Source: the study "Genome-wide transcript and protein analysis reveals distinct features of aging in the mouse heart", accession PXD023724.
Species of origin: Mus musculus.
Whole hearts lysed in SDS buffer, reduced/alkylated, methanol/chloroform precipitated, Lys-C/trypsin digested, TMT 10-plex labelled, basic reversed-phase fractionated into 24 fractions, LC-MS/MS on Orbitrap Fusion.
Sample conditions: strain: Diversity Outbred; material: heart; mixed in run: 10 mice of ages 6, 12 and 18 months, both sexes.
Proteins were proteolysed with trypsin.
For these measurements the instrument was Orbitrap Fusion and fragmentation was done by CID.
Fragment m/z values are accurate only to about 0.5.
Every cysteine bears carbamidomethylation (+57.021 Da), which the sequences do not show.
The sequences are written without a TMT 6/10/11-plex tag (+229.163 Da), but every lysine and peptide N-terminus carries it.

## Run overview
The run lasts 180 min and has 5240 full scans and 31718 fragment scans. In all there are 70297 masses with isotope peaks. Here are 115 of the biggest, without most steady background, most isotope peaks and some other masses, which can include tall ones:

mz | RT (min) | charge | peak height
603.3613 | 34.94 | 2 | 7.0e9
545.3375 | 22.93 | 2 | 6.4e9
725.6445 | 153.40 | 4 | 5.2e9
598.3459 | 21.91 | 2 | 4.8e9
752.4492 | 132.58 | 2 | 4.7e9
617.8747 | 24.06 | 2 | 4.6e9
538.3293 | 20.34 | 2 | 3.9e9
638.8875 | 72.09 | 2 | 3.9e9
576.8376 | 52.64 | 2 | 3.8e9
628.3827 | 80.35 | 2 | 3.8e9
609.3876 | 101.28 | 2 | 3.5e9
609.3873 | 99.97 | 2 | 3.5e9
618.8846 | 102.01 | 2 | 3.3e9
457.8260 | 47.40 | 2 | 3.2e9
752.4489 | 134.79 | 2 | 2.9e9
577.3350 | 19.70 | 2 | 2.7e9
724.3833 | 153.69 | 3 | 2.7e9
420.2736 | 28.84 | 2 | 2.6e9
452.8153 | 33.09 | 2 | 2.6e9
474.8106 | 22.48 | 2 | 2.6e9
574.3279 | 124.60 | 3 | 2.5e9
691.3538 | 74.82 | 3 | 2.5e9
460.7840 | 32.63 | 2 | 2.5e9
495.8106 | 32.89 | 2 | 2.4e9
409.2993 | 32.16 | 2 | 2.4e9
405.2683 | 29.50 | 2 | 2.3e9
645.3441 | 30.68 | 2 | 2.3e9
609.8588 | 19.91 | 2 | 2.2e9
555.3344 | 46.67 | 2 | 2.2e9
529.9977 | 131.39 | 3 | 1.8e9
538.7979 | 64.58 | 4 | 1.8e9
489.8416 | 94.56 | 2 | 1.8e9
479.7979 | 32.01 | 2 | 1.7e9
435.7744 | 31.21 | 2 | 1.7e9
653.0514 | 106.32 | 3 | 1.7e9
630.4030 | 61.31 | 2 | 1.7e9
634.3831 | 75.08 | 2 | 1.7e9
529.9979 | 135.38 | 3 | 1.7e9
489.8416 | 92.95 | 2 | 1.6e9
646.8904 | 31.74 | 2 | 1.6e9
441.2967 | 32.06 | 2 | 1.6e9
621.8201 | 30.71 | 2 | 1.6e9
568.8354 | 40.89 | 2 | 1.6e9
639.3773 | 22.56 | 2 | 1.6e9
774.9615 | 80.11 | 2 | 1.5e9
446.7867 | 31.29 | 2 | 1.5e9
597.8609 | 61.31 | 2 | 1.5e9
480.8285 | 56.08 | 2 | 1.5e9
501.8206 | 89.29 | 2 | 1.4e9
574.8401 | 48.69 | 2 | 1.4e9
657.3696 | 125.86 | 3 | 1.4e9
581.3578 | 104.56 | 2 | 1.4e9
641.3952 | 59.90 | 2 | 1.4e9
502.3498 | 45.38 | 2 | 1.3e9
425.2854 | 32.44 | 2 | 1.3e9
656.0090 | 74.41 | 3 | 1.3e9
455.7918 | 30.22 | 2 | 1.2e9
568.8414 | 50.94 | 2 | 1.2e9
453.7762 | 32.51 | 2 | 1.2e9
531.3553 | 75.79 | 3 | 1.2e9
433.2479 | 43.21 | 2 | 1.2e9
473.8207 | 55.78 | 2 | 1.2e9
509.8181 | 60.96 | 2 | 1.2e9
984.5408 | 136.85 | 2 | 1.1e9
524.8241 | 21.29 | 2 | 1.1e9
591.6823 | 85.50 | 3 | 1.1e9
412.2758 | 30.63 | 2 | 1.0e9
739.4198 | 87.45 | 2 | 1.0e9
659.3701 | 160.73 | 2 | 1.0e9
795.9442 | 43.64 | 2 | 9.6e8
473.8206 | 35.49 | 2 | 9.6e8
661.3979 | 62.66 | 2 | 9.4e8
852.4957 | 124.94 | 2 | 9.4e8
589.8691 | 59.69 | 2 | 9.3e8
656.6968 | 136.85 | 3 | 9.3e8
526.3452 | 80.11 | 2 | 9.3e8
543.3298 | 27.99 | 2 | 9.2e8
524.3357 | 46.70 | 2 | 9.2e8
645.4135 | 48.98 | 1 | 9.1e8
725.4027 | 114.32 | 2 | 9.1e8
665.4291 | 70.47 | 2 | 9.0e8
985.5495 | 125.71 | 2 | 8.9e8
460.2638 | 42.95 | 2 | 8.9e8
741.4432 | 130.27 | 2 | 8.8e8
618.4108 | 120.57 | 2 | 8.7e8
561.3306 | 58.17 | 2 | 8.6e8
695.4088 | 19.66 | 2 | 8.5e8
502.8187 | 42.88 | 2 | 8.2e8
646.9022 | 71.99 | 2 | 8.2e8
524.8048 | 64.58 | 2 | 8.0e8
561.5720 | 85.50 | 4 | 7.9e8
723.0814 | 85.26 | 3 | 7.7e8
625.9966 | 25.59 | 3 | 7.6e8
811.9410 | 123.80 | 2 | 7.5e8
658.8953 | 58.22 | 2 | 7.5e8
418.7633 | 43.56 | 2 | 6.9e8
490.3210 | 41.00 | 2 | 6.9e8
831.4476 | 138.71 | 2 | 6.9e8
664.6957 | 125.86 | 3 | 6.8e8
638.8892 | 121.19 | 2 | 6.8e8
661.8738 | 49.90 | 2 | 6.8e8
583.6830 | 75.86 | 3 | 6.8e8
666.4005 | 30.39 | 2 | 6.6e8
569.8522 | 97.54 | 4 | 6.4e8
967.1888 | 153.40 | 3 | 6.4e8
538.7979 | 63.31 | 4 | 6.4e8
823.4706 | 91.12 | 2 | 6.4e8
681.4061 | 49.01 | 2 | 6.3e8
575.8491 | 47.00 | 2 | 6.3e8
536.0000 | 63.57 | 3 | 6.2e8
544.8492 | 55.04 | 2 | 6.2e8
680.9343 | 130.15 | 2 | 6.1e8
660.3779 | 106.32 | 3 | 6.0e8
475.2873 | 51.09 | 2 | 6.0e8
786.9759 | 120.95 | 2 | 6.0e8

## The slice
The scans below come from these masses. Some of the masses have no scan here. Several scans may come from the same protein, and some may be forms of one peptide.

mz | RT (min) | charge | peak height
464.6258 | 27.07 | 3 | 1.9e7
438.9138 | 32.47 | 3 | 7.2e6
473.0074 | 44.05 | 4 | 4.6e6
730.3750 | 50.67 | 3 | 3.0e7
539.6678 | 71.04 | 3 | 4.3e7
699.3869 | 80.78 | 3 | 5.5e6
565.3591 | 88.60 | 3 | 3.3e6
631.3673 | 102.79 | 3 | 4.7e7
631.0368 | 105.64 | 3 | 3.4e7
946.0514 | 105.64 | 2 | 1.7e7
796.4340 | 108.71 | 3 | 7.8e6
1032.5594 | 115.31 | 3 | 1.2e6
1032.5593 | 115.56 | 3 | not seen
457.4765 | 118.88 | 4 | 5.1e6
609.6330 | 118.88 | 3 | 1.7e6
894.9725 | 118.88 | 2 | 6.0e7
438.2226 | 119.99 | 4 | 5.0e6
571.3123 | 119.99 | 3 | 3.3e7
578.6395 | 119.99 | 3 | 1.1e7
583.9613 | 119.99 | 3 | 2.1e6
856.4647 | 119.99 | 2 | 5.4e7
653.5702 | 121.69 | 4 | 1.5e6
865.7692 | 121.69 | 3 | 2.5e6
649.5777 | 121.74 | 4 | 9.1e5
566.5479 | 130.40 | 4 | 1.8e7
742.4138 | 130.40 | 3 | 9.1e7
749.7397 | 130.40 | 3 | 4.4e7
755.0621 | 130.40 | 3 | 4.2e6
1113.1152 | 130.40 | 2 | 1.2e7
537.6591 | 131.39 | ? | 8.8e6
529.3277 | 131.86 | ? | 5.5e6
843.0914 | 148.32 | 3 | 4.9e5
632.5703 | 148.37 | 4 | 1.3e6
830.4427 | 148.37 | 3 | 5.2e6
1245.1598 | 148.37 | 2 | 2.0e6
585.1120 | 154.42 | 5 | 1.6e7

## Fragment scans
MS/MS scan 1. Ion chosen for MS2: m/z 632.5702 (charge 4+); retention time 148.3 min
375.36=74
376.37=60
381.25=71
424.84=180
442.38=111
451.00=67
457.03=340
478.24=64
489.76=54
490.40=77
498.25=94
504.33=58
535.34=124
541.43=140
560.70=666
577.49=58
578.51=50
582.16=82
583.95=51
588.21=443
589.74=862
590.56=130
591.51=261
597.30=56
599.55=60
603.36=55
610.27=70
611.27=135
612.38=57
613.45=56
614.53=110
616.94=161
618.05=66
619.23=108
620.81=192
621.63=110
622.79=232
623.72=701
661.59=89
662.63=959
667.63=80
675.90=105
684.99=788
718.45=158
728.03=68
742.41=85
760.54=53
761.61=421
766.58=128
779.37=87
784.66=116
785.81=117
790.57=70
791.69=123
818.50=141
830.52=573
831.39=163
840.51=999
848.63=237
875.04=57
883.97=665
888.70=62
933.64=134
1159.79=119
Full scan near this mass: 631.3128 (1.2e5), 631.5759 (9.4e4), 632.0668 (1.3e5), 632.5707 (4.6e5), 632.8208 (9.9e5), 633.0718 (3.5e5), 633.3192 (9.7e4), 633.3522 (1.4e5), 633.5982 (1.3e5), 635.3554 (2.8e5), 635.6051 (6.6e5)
Ion assignments: [(375.36, "y3"), (490.40, "y4"), (588.21, "y10++"), (591.51, "b3"), (603.36, "y5"), (662.63, "b4"), (675.90, "y12-H2O++"), (684.99, "y12++"), (742.41, "y13++"), (761.61, "b5"), (766.58, "y6"), (830.52, "b6-H2O"), (831.39, "b6-H2O 13C"), (840.51, "y15++"), (848.63, "b6"), (875.04, "y16-H2O++"), (883.97, "y16++"), (933.64, "y17++"), (1159.79, "b9")]
Candidates, best first:
1. FTLAVSPVDPPGTPDYIDVTR, carrying a calcium ion in place of two protons (+37.947 Da) at an undetermined site (highly likely, 90%)
Protein: Titin (Ttn, A2ASS6)

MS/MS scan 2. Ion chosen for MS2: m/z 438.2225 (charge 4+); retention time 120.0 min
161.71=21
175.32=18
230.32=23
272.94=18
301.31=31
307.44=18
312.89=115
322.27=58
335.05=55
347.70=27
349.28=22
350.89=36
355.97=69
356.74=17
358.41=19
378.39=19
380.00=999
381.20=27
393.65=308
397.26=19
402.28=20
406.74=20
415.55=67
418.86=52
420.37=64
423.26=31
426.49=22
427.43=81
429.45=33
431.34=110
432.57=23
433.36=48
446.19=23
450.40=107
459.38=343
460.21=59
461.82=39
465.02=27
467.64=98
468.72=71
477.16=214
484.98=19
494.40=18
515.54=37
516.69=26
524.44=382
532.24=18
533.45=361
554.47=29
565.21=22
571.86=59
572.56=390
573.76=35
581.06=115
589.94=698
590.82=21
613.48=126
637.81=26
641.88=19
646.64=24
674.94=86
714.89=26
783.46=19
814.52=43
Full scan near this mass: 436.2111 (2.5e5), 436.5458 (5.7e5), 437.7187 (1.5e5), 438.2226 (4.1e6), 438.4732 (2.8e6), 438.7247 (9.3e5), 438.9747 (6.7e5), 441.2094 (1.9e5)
Ion assignments: [(161.71, "y2++"), (301.31, "b1"), (322.27, "y2"), (427.43, "b7-H2O++"), (431.34, "a3 or y6-H2O++"), (433.36, "y3-NH3"), (450.40, "y3"), (459.38, "b3"), (460.21, "b3 13C"), (524.44, "y8-H2O++"), (533.45, "y8++"), (554.47, "b4-H2O"), (572.56, "b4"), (573.76, "b4 13C"), (581.06, "y9-H2O++"), (589.94, "y9++"), (613.48, "y4"), (674.94, "y11++"), (814.52, "b6")]
Candidates, best first:
1. ATGLIEGLDYQFR + a calcium ion in place of two protons (+37.947 Da) (site open) (highly likely, 90%)
Protein: Titin (Ttn, A2ASS6)

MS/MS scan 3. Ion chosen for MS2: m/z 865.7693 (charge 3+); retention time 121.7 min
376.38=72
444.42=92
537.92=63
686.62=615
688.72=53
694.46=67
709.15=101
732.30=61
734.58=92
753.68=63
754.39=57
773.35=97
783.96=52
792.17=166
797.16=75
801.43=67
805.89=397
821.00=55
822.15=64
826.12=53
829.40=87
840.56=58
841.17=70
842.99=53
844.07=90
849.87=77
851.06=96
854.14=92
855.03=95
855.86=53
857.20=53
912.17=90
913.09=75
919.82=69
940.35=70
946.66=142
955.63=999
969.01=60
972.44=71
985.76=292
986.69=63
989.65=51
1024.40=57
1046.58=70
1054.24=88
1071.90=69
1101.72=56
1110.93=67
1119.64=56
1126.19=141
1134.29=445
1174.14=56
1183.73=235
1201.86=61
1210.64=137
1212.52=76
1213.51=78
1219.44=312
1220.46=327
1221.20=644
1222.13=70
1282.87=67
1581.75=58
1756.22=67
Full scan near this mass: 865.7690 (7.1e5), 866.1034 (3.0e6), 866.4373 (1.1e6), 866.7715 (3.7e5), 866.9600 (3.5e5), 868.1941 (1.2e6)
Ion assignments: [(376.38, "y1"), (686.62, "y3"), (734.58, "y10++"), (773.35, "b5"), (797.16, "b14-H2O++"), (801.43, "y4"), (805.89, "b14++"), (841.17, "y13++"), (912.17, "y15++"), (946.66, "b17-H2O++"), (955.63, "b17++"), (969.01, "y16++"), (972.44, "b8"), (985.76, "y6"), (986.69, "y6 13C"), (1054.24, "y18++"), (1101.72, "b19-H2O++"), (1119.64, "y7-NH3"), (1134.29, "y19++")]
Candidates, best first:
1. VCAVNAAGVGPFSEPSDFYK plus a sodium ion in place of a proton (+21.982 Da), site not determined (highly likely, 90%)
Protein: Titin (Ttn, A2ASS6)

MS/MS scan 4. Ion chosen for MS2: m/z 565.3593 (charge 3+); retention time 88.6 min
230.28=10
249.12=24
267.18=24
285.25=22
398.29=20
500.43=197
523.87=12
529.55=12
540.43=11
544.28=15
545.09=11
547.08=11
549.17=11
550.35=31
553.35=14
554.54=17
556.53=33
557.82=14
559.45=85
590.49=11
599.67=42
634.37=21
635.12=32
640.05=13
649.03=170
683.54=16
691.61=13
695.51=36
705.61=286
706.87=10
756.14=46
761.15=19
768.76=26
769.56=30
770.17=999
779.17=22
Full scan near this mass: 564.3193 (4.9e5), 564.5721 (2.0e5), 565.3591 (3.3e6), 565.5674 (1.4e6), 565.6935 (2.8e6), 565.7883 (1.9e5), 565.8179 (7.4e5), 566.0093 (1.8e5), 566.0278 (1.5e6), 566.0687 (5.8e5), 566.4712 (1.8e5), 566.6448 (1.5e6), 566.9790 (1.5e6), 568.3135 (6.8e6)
Ion assignments: [(267.18, "y2-H2O"), (285.25, "y2"), (500.43, "b5++"), (559.45, "precursor-H2O+++"), (599.67, "b7++"), (634.37, "y9++"), (649.03, "b8++"), (695.51, "y6"), (705.61, "b9++"), (770.17, "b10++")]
Candidates, best first:
1. VVTLKPTVLEH (almost certain, 99%)
Protein: Titin (Ttn, A2ASS6)

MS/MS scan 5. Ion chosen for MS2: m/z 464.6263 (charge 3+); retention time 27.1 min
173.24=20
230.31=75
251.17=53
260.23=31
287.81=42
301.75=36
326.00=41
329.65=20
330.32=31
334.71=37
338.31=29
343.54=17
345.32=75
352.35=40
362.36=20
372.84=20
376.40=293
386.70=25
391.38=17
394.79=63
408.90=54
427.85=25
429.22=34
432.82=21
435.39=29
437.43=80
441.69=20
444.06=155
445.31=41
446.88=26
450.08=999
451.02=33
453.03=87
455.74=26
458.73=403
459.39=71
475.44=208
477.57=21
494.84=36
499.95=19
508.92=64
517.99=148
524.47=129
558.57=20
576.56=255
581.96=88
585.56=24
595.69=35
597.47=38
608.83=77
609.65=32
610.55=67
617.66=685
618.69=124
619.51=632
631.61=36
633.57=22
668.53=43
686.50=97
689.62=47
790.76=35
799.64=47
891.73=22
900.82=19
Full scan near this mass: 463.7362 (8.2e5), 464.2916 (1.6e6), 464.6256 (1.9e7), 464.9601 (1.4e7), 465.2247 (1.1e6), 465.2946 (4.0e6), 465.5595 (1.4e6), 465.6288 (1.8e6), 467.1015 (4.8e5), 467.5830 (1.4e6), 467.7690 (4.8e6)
Ion assignments: [(352.35, "b4++"), (376.40, "y1"), (408.90, "b5++"), (458.73, "precursor-H2O+++"), (475.44, "y2"), (508.92, "b7++"), (524.47, "y7++"), (576.56, "y3"), (686.50, "b4-NH3"), (689.62, "y4"), (790.76, "y5"), (891.73, "y6")]
Candidates, best first:
1. DRTTLTVK (almost certain, 99%)
Protein: Titin (Ttn, A2ASS6)

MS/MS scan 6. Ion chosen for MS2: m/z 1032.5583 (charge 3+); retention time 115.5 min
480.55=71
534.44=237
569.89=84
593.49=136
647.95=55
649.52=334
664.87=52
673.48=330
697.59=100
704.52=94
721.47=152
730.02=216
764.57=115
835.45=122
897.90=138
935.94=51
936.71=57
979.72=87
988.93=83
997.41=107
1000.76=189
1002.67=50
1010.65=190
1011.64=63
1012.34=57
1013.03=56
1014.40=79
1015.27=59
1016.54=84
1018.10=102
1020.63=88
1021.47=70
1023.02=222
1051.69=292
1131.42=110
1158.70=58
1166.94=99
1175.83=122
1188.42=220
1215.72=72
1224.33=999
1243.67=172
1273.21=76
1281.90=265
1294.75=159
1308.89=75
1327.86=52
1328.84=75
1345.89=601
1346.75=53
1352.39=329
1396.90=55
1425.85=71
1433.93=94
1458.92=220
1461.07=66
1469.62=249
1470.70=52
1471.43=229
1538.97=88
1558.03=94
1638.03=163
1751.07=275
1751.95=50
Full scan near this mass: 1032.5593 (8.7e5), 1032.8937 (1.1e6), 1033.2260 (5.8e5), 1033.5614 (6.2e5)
Ion assignments: [(480.55, "b2"), (534.44, "y3"), (569.89, "b8++"), (593.49, "b3"), (649.52, "y4"), (673.48, "y10++"), (704.52, "b4-NH3"), (721.47, "b4"), (730.02, "y11++"), (764.57, "y5"), (835.45, "b5 or y21+++"), (936.71, "b6"), (979.72, "y16++ or b16-H2O++"), (988.93, "b16++"), (1014.40, "y17-H2O++"), (1023.02, "y17++"), (1051.69, "b7"), (1131.42, "y19++"), (1166.94, "b19++"), (1188.42, "y20++"), (1224.33, "b20++"), (1281.90, "b21++"), (1294.75, "b10-H2O"), (1308.89, "y22++"), (1327.86, "y10-H2O"), (1328.84, "y10-NH3"), (1345.89, "y10"), (1346.75, "y10 13C"), (1352.39, "y23++"), (1425.85, "b11"), (1458.92, "y11"), (1538.97, "b12"), (1558.03, "y12"), (1638.03, "b13"), (1751.07, "b14"), (1751.95, "b14 13C")]
Candidates, best first:
1. YSIQNTDSSSLLVIPQVTRN(+0.98)DTGK (highly likely, 95%)
Protein: Titin (Ttn, A2ASS6)

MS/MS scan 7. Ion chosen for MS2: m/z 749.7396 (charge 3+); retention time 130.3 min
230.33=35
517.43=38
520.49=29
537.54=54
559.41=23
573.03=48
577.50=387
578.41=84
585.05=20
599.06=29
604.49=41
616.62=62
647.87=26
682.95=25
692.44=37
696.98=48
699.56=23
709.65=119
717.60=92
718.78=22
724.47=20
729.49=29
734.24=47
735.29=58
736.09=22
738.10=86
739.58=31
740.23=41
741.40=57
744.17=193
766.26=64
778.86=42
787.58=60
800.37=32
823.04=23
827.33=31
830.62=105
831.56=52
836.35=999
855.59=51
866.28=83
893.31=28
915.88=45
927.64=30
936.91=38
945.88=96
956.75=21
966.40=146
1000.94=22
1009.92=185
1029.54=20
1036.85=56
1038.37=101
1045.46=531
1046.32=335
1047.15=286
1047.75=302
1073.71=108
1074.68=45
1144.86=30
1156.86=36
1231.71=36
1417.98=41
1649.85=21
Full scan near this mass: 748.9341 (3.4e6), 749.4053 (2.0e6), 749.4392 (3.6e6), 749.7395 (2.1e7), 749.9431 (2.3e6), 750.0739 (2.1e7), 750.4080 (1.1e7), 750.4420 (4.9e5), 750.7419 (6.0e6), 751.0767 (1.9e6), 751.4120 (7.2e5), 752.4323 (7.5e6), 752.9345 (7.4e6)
Ion assignments: no assignments
Candidates, best first: not identified

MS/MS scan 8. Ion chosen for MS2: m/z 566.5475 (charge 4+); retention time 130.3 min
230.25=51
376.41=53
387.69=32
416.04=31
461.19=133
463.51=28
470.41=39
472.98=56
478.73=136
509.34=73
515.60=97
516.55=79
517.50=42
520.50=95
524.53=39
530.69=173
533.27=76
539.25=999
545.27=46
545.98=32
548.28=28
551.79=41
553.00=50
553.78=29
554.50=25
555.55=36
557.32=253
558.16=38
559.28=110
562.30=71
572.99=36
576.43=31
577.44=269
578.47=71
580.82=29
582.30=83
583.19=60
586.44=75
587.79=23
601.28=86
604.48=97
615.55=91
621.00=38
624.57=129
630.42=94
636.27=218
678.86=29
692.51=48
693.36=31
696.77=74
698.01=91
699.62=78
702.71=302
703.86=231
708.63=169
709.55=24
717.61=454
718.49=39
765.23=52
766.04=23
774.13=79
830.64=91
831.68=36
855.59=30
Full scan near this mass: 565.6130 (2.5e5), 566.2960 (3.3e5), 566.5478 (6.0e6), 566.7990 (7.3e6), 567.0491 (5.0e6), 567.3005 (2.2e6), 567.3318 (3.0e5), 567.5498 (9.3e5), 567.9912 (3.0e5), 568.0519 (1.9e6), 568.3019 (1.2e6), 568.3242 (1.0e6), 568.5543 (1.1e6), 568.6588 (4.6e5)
Ion assignments: no assignments
Candidates, best first: unknown

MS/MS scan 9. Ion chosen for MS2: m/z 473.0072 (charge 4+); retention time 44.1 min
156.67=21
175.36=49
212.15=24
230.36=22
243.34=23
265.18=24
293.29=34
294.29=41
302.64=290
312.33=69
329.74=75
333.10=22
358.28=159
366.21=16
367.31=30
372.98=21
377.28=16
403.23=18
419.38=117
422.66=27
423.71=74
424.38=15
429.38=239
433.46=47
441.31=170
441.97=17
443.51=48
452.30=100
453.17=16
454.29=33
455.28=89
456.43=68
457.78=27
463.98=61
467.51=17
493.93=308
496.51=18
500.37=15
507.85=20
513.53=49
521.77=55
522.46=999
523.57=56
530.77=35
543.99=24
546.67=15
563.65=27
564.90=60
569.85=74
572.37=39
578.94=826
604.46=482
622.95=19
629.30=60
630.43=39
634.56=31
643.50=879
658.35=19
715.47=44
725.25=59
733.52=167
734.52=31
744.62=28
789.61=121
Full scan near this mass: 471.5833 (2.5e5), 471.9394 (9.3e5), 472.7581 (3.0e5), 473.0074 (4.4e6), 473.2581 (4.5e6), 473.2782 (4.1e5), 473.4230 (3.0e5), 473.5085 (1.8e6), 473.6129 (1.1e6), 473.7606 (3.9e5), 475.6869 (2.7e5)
Ion assignments: [(175.36, "y1"), (312.33, "y2"), (429.38, "b6++"), (441.31, "y3"), (452.30, "y7++"), (455.28, "b2-H2O"), (493.93, "b7++"), (522.46, "b8++"), (578.94, "b9++"), (604.46, "y4"), (643.50, "b10++"), (715.47, "y5-H2O"), (733.52, "y5"), (734.52, "y5 13C"), (744.62, "b5"), (789.61, "b12++")]
Candidates, best first:
1. RSTGLIEGLEYEHR (almost certain, 99%)
Protein: Titin (Ttn, A2ASS6)

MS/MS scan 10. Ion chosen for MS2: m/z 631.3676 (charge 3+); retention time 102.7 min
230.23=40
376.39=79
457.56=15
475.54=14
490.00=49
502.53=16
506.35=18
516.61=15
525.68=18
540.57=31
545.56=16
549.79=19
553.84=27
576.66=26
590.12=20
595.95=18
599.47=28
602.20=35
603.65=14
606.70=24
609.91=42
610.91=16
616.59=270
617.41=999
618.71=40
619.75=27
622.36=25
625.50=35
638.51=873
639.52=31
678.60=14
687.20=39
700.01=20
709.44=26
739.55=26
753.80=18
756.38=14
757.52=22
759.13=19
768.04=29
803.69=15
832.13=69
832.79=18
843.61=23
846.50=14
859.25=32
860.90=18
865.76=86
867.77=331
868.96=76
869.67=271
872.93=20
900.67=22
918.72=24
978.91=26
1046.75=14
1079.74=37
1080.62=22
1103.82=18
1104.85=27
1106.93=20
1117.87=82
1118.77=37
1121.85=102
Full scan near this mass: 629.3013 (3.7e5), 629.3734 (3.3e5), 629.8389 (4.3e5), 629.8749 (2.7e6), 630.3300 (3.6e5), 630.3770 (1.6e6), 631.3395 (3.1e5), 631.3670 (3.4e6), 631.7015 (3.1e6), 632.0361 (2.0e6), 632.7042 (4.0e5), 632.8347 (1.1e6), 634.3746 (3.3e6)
Ion assignments: no assignments
Candidates, best first: no confident match

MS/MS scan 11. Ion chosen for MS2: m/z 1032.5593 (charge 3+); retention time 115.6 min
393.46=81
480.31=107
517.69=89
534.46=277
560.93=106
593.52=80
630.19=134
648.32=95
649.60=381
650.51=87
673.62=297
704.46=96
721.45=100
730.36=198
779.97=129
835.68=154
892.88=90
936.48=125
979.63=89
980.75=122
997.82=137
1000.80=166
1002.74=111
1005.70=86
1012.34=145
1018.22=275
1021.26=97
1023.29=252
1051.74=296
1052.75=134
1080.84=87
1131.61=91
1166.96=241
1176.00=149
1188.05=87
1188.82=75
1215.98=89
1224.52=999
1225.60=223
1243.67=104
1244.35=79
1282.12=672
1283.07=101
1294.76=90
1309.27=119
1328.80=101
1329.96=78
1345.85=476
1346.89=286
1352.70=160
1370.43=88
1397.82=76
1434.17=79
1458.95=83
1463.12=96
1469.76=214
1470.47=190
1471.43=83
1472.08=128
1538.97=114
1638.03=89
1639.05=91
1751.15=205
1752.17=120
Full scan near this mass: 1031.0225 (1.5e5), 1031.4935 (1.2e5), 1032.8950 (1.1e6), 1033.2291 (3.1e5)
Same precursor as scan 6 and at about the same time. Recurring here: that scan's y3, y4, y10, y10++, y11, y11++, y17++ and y23++.
Ion assignments: [(393.46, "b1"), (480.31, "b2"), (534.46, "y3"), (593.52, "b3"), (649.60, "y4"), (650.51, "y4 13C"), (673.62, "y10++"), (704.46, "b4-NH3"), (721.45, "b4"), (730.36, "y11++"), (835.68, "b5"), (892.88, "y14++"), (936.48, "y15++ or b6"), (979.63, "y16++ or b16-H2O++"), (1023.29, "y17++"), (1051.74, "b7"), (1052.75, "b7 13C"), (1080.84, "y18++"), (1166.96, "b19++"), (1224.52, "b20++"), (1282.12, "b21++"), (1294.76, "b10-H2O"), (1328.80, "y10-NH3"), (1329.96, "y10-NH3 13C"), (1345.85, "y10"), (1346.89, "y10 13C"), (1352.70, "y23++"), (1397.82, "a11"), (1458.95, "y11"), (1538.97, "b12"), (1638.03, "b13"), (1639.05, "b13 13C"), (1751.15, "b14"), (1752.17, "b14 13C")]
Candidates, best first:
1. YSIQNTDSSSLLVIPQVTRN(+0.98)DTGK (highly likely, 95%)
Protein: Titin (Ttn, A2ASS6)

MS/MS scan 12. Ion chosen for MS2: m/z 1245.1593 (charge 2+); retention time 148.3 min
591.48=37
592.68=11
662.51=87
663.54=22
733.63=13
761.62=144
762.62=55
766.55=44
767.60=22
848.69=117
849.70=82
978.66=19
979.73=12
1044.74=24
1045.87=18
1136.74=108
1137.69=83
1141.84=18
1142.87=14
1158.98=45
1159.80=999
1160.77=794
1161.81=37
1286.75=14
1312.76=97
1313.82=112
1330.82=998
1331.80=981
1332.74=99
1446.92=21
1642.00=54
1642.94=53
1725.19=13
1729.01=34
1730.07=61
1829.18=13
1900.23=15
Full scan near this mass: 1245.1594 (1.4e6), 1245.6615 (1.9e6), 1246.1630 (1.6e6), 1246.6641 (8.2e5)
Against scan 1, this peptide measures about 37.95 Da lighter. Shared peaks include that scan's b3, b4, b5, b6, b9 and y6.
Ion assignments: [(591.48, "b3"), (592.68, "b3 13C"), (662.51, "b4"), (663.54, "b4 13C"), (733.63, "a5"), (761.62, "b5"), (762.62, "b5 13C"), (766.55, "y6"), (767.60, "y6 13C"), (848.69, "b6"), (849.70, "b6 13C"), (978.66, "y8"), (979.73, "y8 13C"), (1044.74, "b8"), (1045.87, "b8 13C"), (1136.74, "y10"), (1137.69, "y10 13C"), (1141.84, "b9-H2O"), (1142.87, "b9-H2O 13C"), (1159.80, "b9"), (1160.77, "b9 13C"), (1312.76, "y12-H2O"), (1313.82, "y12-NH3"), (1330.82, "y12"), (1331.80, "y12 13C"), (1642.00, "y15"), (1642.94, "y15 13C"), (1729.01, "y16")]
Candidates, best first:
1. FTLAVSPVDPPGTPDYIDVTR (highly likely, 90%)
Protein: Titin (Ttn, A2ASS6)

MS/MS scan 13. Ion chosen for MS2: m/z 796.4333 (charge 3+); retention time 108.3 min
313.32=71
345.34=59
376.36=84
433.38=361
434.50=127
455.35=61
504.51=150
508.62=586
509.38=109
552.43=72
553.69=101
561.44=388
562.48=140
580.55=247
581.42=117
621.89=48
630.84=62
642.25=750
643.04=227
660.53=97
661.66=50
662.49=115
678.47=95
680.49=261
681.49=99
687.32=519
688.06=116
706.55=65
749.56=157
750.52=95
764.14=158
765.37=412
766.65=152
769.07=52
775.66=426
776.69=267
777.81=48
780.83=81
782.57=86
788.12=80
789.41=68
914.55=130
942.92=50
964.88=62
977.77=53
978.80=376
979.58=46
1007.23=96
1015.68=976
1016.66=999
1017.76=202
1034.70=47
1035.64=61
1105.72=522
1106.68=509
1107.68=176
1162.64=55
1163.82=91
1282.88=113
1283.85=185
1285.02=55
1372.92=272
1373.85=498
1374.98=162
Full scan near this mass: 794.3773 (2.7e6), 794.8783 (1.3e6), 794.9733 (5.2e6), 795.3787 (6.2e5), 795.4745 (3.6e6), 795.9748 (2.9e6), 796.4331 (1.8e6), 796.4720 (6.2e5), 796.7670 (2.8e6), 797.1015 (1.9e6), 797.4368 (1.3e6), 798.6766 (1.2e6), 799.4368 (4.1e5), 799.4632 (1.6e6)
Ion assignments: [(345.34, "b1"), (376.36, "y1"), (433.38, "y2"), (434.50, "y2 13C"), (504.51, "y3"), (508.62, "y8++"), (561.44, "y4"), (562.48, "y4 13C"), (642.25, "y11++"), (660.53, "y5"), (661.66, "y5 13C"), (662.49, "b4-H2O"), (680.49, "b4"), (681.49, "b4 13C"), (687.32, "b11++"), (749.56, "y13++"), (977.77, "b7"), (978.80, "y17++"), (1015.68, "y8"), (1105.72, "b8"), (1282.88, "y11"), (1372.92, "b11")]
Candidates, best first:
1. N(+0.98)SFTIPSQPGIPEEVGAGK (highly likely, 95%)
Protein: Titin (Ttn, A2ASS6)

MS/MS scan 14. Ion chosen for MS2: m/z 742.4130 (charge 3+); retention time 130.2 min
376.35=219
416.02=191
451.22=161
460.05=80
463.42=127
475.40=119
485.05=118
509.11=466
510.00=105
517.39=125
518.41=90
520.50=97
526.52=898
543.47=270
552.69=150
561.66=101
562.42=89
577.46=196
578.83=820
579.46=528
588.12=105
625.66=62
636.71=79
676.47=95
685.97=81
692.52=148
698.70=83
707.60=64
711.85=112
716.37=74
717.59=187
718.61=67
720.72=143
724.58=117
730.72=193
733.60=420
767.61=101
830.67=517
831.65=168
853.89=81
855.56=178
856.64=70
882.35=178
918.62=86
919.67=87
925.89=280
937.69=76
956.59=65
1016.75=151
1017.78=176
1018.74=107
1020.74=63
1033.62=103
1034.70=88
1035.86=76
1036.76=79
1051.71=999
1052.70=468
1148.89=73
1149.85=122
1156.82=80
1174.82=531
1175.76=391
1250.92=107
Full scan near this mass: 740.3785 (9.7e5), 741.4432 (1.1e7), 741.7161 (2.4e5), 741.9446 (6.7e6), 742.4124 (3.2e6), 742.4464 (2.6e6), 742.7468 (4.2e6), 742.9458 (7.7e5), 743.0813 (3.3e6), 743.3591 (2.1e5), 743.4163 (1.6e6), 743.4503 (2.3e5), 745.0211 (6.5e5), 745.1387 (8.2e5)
Ion assignments: [(376.35, "y1"), (463.42, "y2"), (509.11, "b7++"), (517.39, "b3 or y8-H2O++"), (520.50, "y3"), (526.52, "y8++"), (543.47, "b8-H2O++"), (552.69, "b8++"), (577.46, "y4"), (578.83, "b9-H2O++"), (588.12, "b9++"), (636.71, "b10++"), (685.97, "b11++"), (692.52, "y5"), (698.70, "y11++"), (717.59, "b5"), (718.61, "b5 13C"), (767.61, "b12++"), (830.67, "b6"), (831.65, "b6 13C"), (853.89, "b14++"), (855.56, "y6"), (856.64, "y6 13C"), (882.35, "b15++"), (925.89, "b16++"), (937.69, "y7-NH3"), (1016.75, "b7"), (1051.71, "y8"), (1052.70, "y8 13C"), (1156.82, "b9-H2O"), (1174.82, "b9"), (1175.76, "b9 13C")]
Candidates, best first:
1. STVSLIWSAPVYDGGSK (almost certain, 99%)
Protein: Titin (Ttn, A2ASS6)

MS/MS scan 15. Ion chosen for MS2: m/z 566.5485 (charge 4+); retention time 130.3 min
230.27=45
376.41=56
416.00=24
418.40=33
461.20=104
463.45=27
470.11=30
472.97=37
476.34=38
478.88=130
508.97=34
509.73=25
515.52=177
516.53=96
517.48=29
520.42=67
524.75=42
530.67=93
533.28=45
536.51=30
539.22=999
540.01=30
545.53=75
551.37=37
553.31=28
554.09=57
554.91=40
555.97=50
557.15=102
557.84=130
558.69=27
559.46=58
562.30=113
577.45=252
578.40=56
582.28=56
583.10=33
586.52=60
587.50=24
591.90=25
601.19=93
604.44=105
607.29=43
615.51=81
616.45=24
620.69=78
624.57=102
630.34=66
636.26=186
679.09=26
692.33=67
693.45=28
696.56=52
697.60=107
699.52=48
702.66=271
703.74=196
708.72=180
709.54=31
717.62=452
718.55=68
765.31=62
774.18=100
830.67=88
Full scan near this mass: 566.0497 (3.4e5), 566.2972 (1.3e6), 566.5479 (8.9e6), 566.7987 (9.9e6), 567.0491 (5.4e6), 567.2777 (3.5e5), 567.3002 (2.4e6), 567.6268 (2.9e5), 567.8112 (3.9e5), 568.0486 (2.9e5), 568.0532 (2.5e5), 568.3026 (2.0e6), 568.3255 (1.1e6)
Relative to scan 14, this peptide measures about 37.95 Da heavier. Shared peaks include that scan's y1, y2, y3 and y4. Moved by the same mass, divided by the ion's charge: scan 14's y8++ to 545.53.
Ion assignments: [(376.41, "y1"), (418.40, "b2"), (463.45, "y2"), (520.42, "y3"), (545.53, "y8++"), (559.46, "y4-H2O"), (562.30, "precursor-H2O++++"), (577.45, "y4"), (578.40, "y4 13C"), (604.44, "b4"), (615.51, "y10-H2O++"), (624.57, "y10++"), (717.62, "y11++ or b5"), (774.18, "y12++"), (830.67, "b6 or y13++")]
Candidates, best first:
1. STVSLIWSAPVYDGGSK with a calcium ion in place of two protons (+37.947 Da); the site is not settled (highly likely, 90%)
Protein: Titin (Ttn, A2ASS6)

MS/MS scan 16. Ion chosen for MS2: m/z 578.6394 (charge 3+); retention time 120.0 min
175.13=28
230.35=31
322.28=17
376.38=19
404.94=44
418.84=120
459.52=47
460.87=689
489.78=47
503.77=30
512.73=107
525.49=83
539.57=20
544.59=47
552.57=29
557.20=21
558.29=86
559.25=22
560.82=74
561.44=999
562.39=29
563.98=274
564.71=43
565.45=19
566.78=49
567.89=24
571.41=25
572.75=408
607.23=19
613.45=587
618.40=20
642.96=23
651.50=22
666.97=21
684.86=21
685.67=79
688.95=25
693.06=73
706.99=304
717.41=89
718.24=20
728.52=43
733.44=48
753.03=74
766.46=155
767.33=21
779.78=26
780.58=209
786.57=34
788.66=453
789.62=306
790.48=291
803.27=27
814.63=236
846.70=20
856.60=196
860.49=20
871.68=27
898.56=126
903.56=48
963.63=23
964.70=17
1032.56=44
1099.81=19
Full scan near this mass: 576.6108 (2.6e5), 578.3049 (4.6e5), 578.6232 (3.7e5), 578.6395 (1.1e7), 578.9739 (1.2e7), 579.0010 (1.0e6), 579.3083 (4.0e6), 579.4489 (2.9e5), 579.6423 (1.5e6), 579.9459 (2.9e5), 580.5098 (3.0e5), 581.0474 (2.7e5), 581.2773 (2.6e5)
Compared with scan 2, this peptide measures about 15.96 Da lighter. Shared peaks include that scan's b3, b6, y2 and y4. Shifted by that mass, divided by the ion's charge: that scan's y8++ to 525.49, y11++ to 666.97.
Ion assignments: [(175.13, "y1"), (322.28, "y2"), (459.52, "b3"), (460.87, "y7++"), (525.49, "y8++"), (561.44, "b9++"), (613.45, "y4"), (642.96, "b10++"), (666.97, "y11++"), (685.67, "b5"), (706.99, "b11++"), (717.41, "y12++"), (733.44, "y5-NH3"), (780.58, "b12++"), (814.63, "b6"), (871.68, "b7")]
Candidates, best first:
1. ATGLIEGLDYQFR with a sodium ion in place of a proton (+21.982 Da) (unlocalised) (highly likely, 90%)
Protein: Titin (Ttn, A2ASS6)

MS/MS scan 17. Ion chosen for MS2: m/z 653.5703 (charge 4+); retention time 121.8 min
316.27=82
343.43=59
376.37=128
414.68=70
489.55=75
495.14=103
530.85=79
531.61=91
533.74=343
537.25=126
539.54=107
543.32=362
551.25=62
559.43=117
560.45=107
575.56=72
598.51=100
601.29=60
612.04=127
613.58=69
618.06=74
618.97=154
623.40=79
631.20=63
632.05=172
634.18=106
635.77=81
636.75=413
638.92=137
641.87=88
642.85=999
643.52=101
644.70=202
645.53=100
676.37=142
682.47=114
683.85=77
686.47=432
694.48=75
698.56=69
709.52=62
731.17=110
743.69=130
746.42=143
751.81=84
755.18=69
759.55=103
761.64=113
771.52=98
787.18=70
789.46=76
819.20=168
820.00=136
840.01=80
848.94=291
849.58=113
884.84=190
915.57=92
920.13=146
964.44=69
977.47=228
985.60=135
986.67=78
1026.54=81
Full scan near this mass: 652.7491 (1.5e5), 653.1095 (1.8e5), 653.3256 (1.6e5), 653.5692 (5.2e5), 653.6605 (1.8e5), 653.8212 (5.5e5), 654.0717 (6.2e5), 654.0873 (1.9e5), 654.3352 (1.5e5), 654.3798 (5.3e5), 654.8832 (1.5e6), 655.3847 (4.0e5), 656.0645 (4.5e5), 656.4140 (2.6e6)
Ion assignments: no assignments
Candidates, best first: none found

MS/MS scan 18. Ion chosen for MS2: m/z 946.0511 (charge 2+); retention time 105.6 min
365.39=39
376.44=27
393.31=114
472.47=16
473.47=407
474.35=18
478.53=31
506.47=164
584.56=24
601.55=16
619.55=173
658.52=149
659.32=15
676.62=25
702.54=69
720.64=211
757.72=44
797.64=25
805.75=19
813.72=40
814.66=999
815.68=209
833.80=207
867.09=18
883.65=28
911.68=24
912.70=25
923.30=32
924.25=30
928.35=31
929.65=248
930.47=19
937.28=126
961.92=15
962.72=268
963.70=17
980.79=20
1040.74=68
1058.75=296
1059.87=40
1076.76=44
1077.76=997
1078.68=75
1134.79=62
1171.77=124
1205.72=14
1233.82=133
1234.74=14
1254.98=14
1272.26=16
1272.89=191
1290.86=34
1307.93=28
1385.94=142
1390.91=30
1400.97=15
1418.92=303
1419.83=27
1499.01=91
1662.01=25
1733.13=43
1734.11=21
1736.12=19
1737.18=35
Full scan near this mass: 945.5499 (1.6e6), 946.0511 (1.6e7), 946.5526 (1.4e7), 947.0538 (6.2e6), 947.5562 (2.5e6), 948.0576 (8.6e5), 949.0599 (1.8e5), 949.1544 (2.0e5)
Ion assignments: [(365.39, "a1"), (376.44, "y1"), (393.31, "b1"), (473.47, "y2"), (474.35, "y2 13C"), (478.53, "a2"), (506.47, "b2"), (584.56, "y3-NH3"), (619.55, "b3"), (658.52, "y4"), (702.54, "b4-H2O"), (720.64, "b4"), (757.72, "y5"), (797.64, "y6-NH3"), (814.66, "y6"), (833.80, "b5"), (911.68, "y7-H2O"), (912.70, "y7-NH3"), (929.65, "y7"), (930.47, "y7 13C"), (937.28, "precursor-H2O++"), (962.72, "b6"), (963.70, "b6 13C"), (1040.74, "y8-H2O"), (1058.75, "y8"), (1077.76, "b7"), (1078.68, "b7 13C"), (1134.79, "b8"), (1171.77, "y9"), (1233.82, "b9"), (1234.74, "b9 13C"), (1272.89, "y10 or b10-H2O"), (1290.86, "b10"), (1385.94, "y11"), (1390.91, "a11"), (1400.97, "b11-H2O"), (1418.92, "b11"), (1419.83, "b11 13C"), (1499.01, "y12")]
Candidates, best first:
1. YILTIEN(+0.98)GVGQPK (almost certain, 99%)
Protein: Titin (Ttn, A2ASS6)

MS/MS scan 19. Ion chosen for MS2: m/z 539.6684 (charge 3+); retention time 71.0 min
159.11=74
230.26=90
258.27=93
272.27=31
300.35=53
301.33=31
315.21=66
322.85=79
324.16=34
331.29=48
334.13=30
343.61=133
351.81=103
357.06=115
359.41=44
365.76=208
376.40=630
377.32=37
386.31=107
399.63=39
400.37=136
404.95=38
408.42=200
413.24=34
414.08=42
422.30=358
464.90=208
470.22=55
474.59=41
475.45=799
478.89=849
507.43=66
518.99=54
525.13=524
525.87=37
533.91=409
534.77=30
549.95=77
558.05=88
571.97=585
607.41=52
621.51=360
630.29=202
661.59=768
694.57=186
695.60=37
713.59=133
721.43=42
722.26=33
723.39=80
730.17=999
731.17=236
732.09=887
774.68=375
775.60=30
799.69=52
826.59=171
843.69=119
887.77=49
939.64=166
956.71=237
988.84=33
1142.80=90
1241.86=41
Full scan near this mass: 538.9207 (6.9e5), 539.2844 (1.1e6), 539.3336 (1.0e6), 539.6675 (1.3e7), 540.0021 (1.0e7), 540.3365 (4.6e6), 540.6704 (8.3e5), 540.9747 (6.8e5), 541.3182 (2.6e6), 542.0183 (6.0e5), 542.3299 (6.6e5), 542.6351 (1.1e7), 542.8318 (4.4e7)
Ion assignments: [(159.11, "Imm-W"), (258.27, "b2++"), (315.21, "b3++"), (357.06, "b4-H2O++"), (365.76, "b4++"), (376.40, "y1"), (377.32, "y1 13C"), (422.30, "b5++"), (475.45, "y2"), (478.89, "b6++"), (533.91, "precursor-H2O+++"), (571.97, "b7++"), (621.51, "b8++"), (630.29, "y8++"), (661.59, "y3"), (774.68, "y4"), (775.60, "y4 13C"), (826.59, "b5-NH3"), (843.69, "b5"), (887.77, "y5"), (939.64, "b6-NH3"), (956.71, "b6"), (988.84, "y6"), (1142.80, "b7"), (1241.86, "b8")]
Candidates, best first:
1. ERNTILWVK (almost certain, 99%)
Protein: Titin (Ttn, A2ASS6)

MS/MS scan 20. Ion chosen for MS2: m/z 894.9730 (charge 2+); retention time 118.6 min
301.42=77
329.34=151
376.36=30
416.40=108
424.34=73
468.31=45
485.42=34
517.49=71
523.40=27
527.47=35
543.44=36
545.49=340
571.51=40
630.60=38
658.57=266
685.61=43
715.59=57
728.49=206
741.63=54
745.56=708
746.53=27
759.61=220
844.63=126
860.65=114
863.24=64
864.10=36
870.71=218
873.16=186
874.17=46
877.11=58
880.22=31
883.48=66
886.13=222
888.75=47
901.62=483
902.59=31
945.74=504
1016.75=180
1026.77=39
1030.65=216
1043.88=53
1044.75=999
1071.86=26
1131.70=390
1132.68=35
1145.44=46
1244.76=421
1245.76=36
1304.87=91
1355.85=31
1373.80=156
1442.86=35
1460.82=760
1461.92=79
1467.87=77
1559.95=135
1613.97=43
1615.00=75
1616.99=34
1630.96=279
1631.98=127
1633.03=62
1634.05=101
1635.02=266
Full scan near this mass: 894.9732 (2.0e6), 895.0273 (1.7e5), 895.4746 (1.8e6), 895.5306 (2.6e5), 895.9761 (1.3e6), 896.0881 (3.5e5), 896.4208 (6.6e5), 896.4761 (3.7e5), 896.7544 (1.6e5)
Ion assignments: [(301.42, "a1"), (329.34, "b1"), (416.40, "b2"), (468.31, "y3-NH3"), (485.42, "y3"), (517.49, "a3"), (527.47, "b3-H2O"), (545.49, "b3"), (630.60, "a4"), (658.57, "b4"), (728.49, "y5-NH3"), (741.63, "b5-H2O"), (745.56, "y5"), (746.53, "y5 13C"), (759.61, "b5"), (844.63, "y6"), (860.65, "a6"), (870.71, "b6-H2O"), (886.13, "precursor-H2O++"), (888.75, "b6"), (901.62, "y7"), (902.59, "y7 13C"), (945.74, "b7"), (1016.75, "a8"), (1026.77, "b8-H2O"), (1030.65, "y8"), (1044.75, "b8"), (1131.70, "y9"), (1132.68, "y9 13C"), (1244.76, "y10"), (1245.76, "y10 13C"), (1304.87, "b10"), (1355.85, "y11-H2O"), (1373.80, "y11"), (1442.86, "y12-H2O"), (1460.82, "y12"), (1461.92, "y12 13C"), (1467.87, "b11"), (1615.00, "b12")]
Candidates, best first:
1. VSELTEGVPYYFR (almost certain, 99%)
Protein: Titin (Ttn, A2ASS6)

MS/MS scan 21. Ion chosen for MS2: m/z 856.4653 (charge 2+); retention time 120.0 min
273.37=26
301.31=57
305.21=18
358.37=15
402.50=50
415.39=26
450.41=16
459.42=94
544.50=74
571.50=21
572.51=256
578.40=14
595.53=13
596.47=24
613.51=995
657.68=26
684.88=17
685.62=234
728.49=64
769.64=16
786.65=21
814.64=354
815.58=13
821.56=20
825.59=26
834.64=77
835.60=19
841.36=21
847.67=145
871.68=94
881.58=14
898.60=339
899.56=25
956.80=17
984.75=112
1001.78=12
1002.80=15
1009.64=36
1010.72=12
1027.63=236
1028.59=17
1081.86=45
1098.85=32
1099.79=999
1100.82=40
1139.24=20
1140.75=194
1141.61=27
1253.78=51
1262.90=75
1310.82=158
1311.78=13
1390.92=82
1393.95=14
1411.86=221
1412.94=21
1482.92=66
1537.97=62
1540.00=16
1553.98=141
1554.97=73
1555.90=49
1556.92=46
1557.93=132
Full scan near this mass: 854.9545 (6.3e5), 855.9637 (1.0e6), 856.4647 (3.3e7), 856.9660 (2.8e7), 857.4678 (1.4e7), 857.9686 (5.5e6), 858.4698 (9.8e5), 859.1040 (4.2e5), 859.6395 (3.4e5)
Against scan 16, this peptide measures about 21.98 Da lighter. The peaks in common include that scan's b3, b5, b6, b7 and y4.
Ion assignments: [(273.37, "a1"), (301.31, "b1"), (402.50, "b2"), (450.41, "y3"), (459.42, "b3"), (544.50, "a4"), (572.51, "b4"), (596.47, "y4-NH3"), (613.51, "y4"), (657.68, "a5"), (685.62, "b5"), (728.49, "y5"), (786.65, "a6"), (814.64, "b6"), (815.58, "b6 13C"), (847.67, "precursor-H2O++"), (871.68, "b7"), (898.60, "y7"), (899.56, "y7 13C"), (984.75, "b8"), (1009.64, "y8-H2O"), (1010.72, "y8-H2O 13C"), (1027.63, "y8"), (1028.59, "y8 13C"), (1081.86, "b9-H2O"), (1099.79, "b9"), (1100.82, "b9 13C"), (1140.75, "y9"), (1141.61, "y9 13C"), (1253.78, "y10"), (1262.90, "b10"), (1310.82, "y11"), (1311.78, "y11 13C"), (1390.92, "b11"), (1411.86, "y12"), (1412.94, "y12 13C"), (1537.97, "b12")]
Candidates, best first:
1. ATGLIEGLDYQFR (almost certain, 99%)
Protein: Titin (Ttn, A2ASS6)

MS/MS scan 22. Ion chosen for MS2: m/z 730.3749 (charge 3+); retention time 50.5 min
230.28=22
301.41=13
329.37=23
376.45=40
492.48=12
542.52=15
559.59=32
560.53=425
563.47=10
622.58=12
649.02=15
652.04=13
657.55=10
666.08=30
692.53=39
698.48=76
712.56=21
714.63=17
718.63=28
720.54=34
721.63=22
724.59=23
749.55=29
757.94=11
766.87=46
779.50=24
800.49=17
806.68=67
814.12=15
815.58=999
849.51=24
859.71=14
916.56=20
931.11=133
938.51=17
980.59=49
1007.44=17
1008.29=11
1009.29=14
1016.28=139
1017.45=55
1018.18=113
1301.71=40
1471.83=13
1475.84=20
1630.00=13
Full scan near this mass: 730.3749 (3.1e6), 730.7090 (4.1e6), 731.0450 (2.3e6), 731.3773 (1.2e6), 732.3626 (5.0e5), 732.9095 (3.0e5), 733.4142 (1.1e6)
Ion assignments: [(329.37, "b1"), (376.45, "y1"), (492.48, "b2"), (560.53, "y3"), (563.47, "b3"), (724.59, "precursor-H2O+++"), (749.55, "y13++"), (815.58, "b14++"), (849.51, "y15++"), (931.11, "y16++"), (1630.00, "b14")]
Candidates, best first:
1. VYAENSAGLSSPSDPSK with a sodium ion in place of a proton (+21.982 Da); the site is not settled (highly likely, 90%)
Protein: Titin (Ttn, A2ASS6)

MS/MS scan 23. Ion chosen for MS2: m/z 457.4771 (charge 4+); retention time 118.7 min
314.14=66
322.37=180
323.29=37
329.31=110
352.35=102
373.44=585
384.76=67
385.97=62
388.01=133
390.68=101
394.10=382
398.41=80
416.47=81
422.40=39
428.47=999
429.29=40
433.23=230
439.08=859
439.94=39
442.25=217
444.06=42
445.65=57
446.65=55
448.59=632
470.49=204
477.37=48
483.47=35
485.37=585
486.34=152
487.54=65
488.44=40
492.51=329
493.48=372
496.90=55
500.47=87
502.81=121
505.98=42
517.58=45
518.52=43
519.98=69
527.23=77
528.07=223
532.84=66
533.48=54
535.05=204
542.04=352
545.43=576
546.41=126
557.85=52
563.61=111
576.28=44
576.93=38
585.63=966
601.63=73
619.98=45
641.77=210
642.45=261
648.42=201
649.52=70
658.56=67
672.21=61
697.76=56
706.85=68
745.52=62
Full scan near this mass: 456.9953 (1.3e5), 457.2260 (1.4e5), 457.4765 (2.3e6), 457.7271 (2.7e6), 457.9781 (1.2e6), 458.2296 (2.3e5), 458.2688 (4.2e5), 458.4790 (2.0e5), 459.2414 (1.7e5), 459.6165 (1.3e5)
Against scan 20, the neutral mass is about 37.95 Da heavier. Recurring here: that scan's b1, b2, b3, b4, y3 and y5.
Ion assignments: [(322.37, "y2"), (329.31, "b1"), (373.44, "y5++"), (416.47, "b2"), (485.37, "y3"), (486.34, "y3 13C"), (492.51, "b7++"), (535.05, "y8++"), (542.04, "b8++"), (545.43, "b3"), (546.41, "b3 13C"), (585.63, "y9++"), (641.77, "y10++"), (648.42, "y4"), (649.52, "y4 13C"), (658.56, "b4"), (745.52, "y5")]
Candidates, best first:
1. VSELTEGVPYYFR + a calcium ion in place of two protons (+37.947 Da) (site open) (highly likely, 90%)
Protein: Titin (Ttn, A2ASS6)

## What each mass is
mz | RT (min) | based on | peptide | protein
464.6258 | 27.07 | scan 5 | DRTTLTVK | Ttn
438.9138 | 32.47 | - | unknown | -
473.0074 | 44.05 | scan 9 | RSTGLIEGLEYEHR | Ttn
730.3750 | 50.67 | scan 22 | VYAENSAGLSSPSDPSK plus a sodium ion in place of a proton (+21.982 Da), site not determined | Ttn
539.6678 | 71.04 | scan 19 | ERNTILWVK | Ttn
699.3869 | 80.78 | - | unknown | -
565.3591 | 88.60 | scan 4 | VVTLKPTVLEH | Ttn
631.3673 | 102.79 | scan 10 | unknown | -
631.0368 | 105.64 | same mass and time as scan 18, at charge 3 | YILTIEN(+0.98)GVGQPK | Ttn
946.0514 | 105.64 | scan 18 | YILTIEN(+0.98)GVGQPK | Ttn
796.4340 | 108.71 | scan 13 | N(+0.98)SFTIPSQPGIPEEVGAGK | Ttn
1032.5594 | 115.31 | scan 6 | YSIQNTDSSSLLVIPQVTRN(+0.98)DTGK | Ttn
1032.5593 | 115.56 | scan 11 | YSIQNTDSSSLLVIPQVTRN(+0.98)DTGK | Ttn
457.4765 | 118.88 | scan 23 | VSELTEGVPYYFR plus a calcium ion in place of two protons (+37.947 Da), site not determined | Ttn
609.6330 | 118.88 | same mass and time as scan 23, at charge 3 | VSELTEGVPYYFR with a calcium ion in place of two protons (+37.947 Da) (unlocalised) | Ttn
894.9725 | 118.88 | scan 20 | VSELTEGVPYYFR | Ttn
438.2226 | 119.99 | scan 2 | ATGLIEGLDYQFR plus a calcium ion in place of two protons (+37.947 Da), site not determined | Ttn
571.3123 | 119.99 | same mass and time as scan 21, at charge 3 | ATGLIEGLDYQFR | Ttn
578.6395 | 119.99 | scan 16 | ATGLIEGLDYQFR + a sodium ion in place of a proton (+21.982 Da) (site open) | Ttn
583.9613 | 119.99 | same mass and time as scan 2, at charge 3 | ATGLIEGLDYQFR with a calcium ion in place of two protons (+37.947 Da); the site is not settled | Ttn
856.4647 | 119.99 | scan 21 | ATGLIEGLDYQFR | Ttn
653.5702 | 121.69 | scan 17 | unknown | -
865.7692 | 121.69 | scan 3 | VCAVNAAGVGPFSEPSDFYK with a sodium ion in place of a proton (+21.982 Da); the site is not settled | Ttn
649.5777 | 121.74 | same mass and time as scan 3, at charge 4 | VCAVNAAGVGPFSEPSDFYK + a sodium ion in place of a proton (+21.982 Da) (site open) | Ttn
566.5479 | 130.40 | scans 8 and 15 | STVSLIWSAPVYDGGSK with a calcium ion in place of two protons (+37.947 Da); the site is not settled | Ttn
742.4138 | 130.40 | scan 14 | STVSLIWSAPVYDGGSK | Ttn
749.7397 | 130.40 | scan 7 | unknown | -
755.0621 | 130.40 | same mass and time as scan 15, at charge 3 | STVSLIWSAPVYDGGSK plus a calcium ion in place of two protons (+37.947 Da), site not determined | Ttn
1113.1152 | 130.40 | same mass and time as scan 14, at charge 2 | STVSLIWSAPVYDGGSK | Ttn
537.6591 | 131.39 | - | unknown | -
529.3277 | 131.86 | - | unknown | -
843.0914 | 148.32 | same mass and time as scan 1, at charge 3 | FTLAVSPVDPPGTPDYIDVTR plus a calcium ion in place of two protons (+37.947 Da), site not determined | Ttn
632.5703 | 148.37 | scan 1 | FTLAVSPVDPPGTPDYIDVTR with a calcium ion in place of two protons (+37.947 Da); the site is not settled | Ttn
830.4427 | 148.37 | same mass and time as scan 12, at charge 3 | FTLAVSPVDPPGTPDYIDVTR | Ttn
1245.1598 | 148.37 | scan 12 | FTLAVSPVDPPGTPDYIDVTR | Ttn
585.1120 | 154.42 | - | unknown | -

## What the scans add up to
- Scans 1, 2, 3, 4, 5, 6, 9, 11, 12, 13, 14, 15, 16, 18, 19, 20, 21, 22 and 23: 13 peptides of Titin (Ttn, A2ASS6). These scans cover residues 28929-28948, 29107-29143, 29607-29657, 30298-30310, 30490-30497, 30670-30678, 30742-30758, 31024-31042, 31473-31483 and 31781-31794 of its 35213 residues.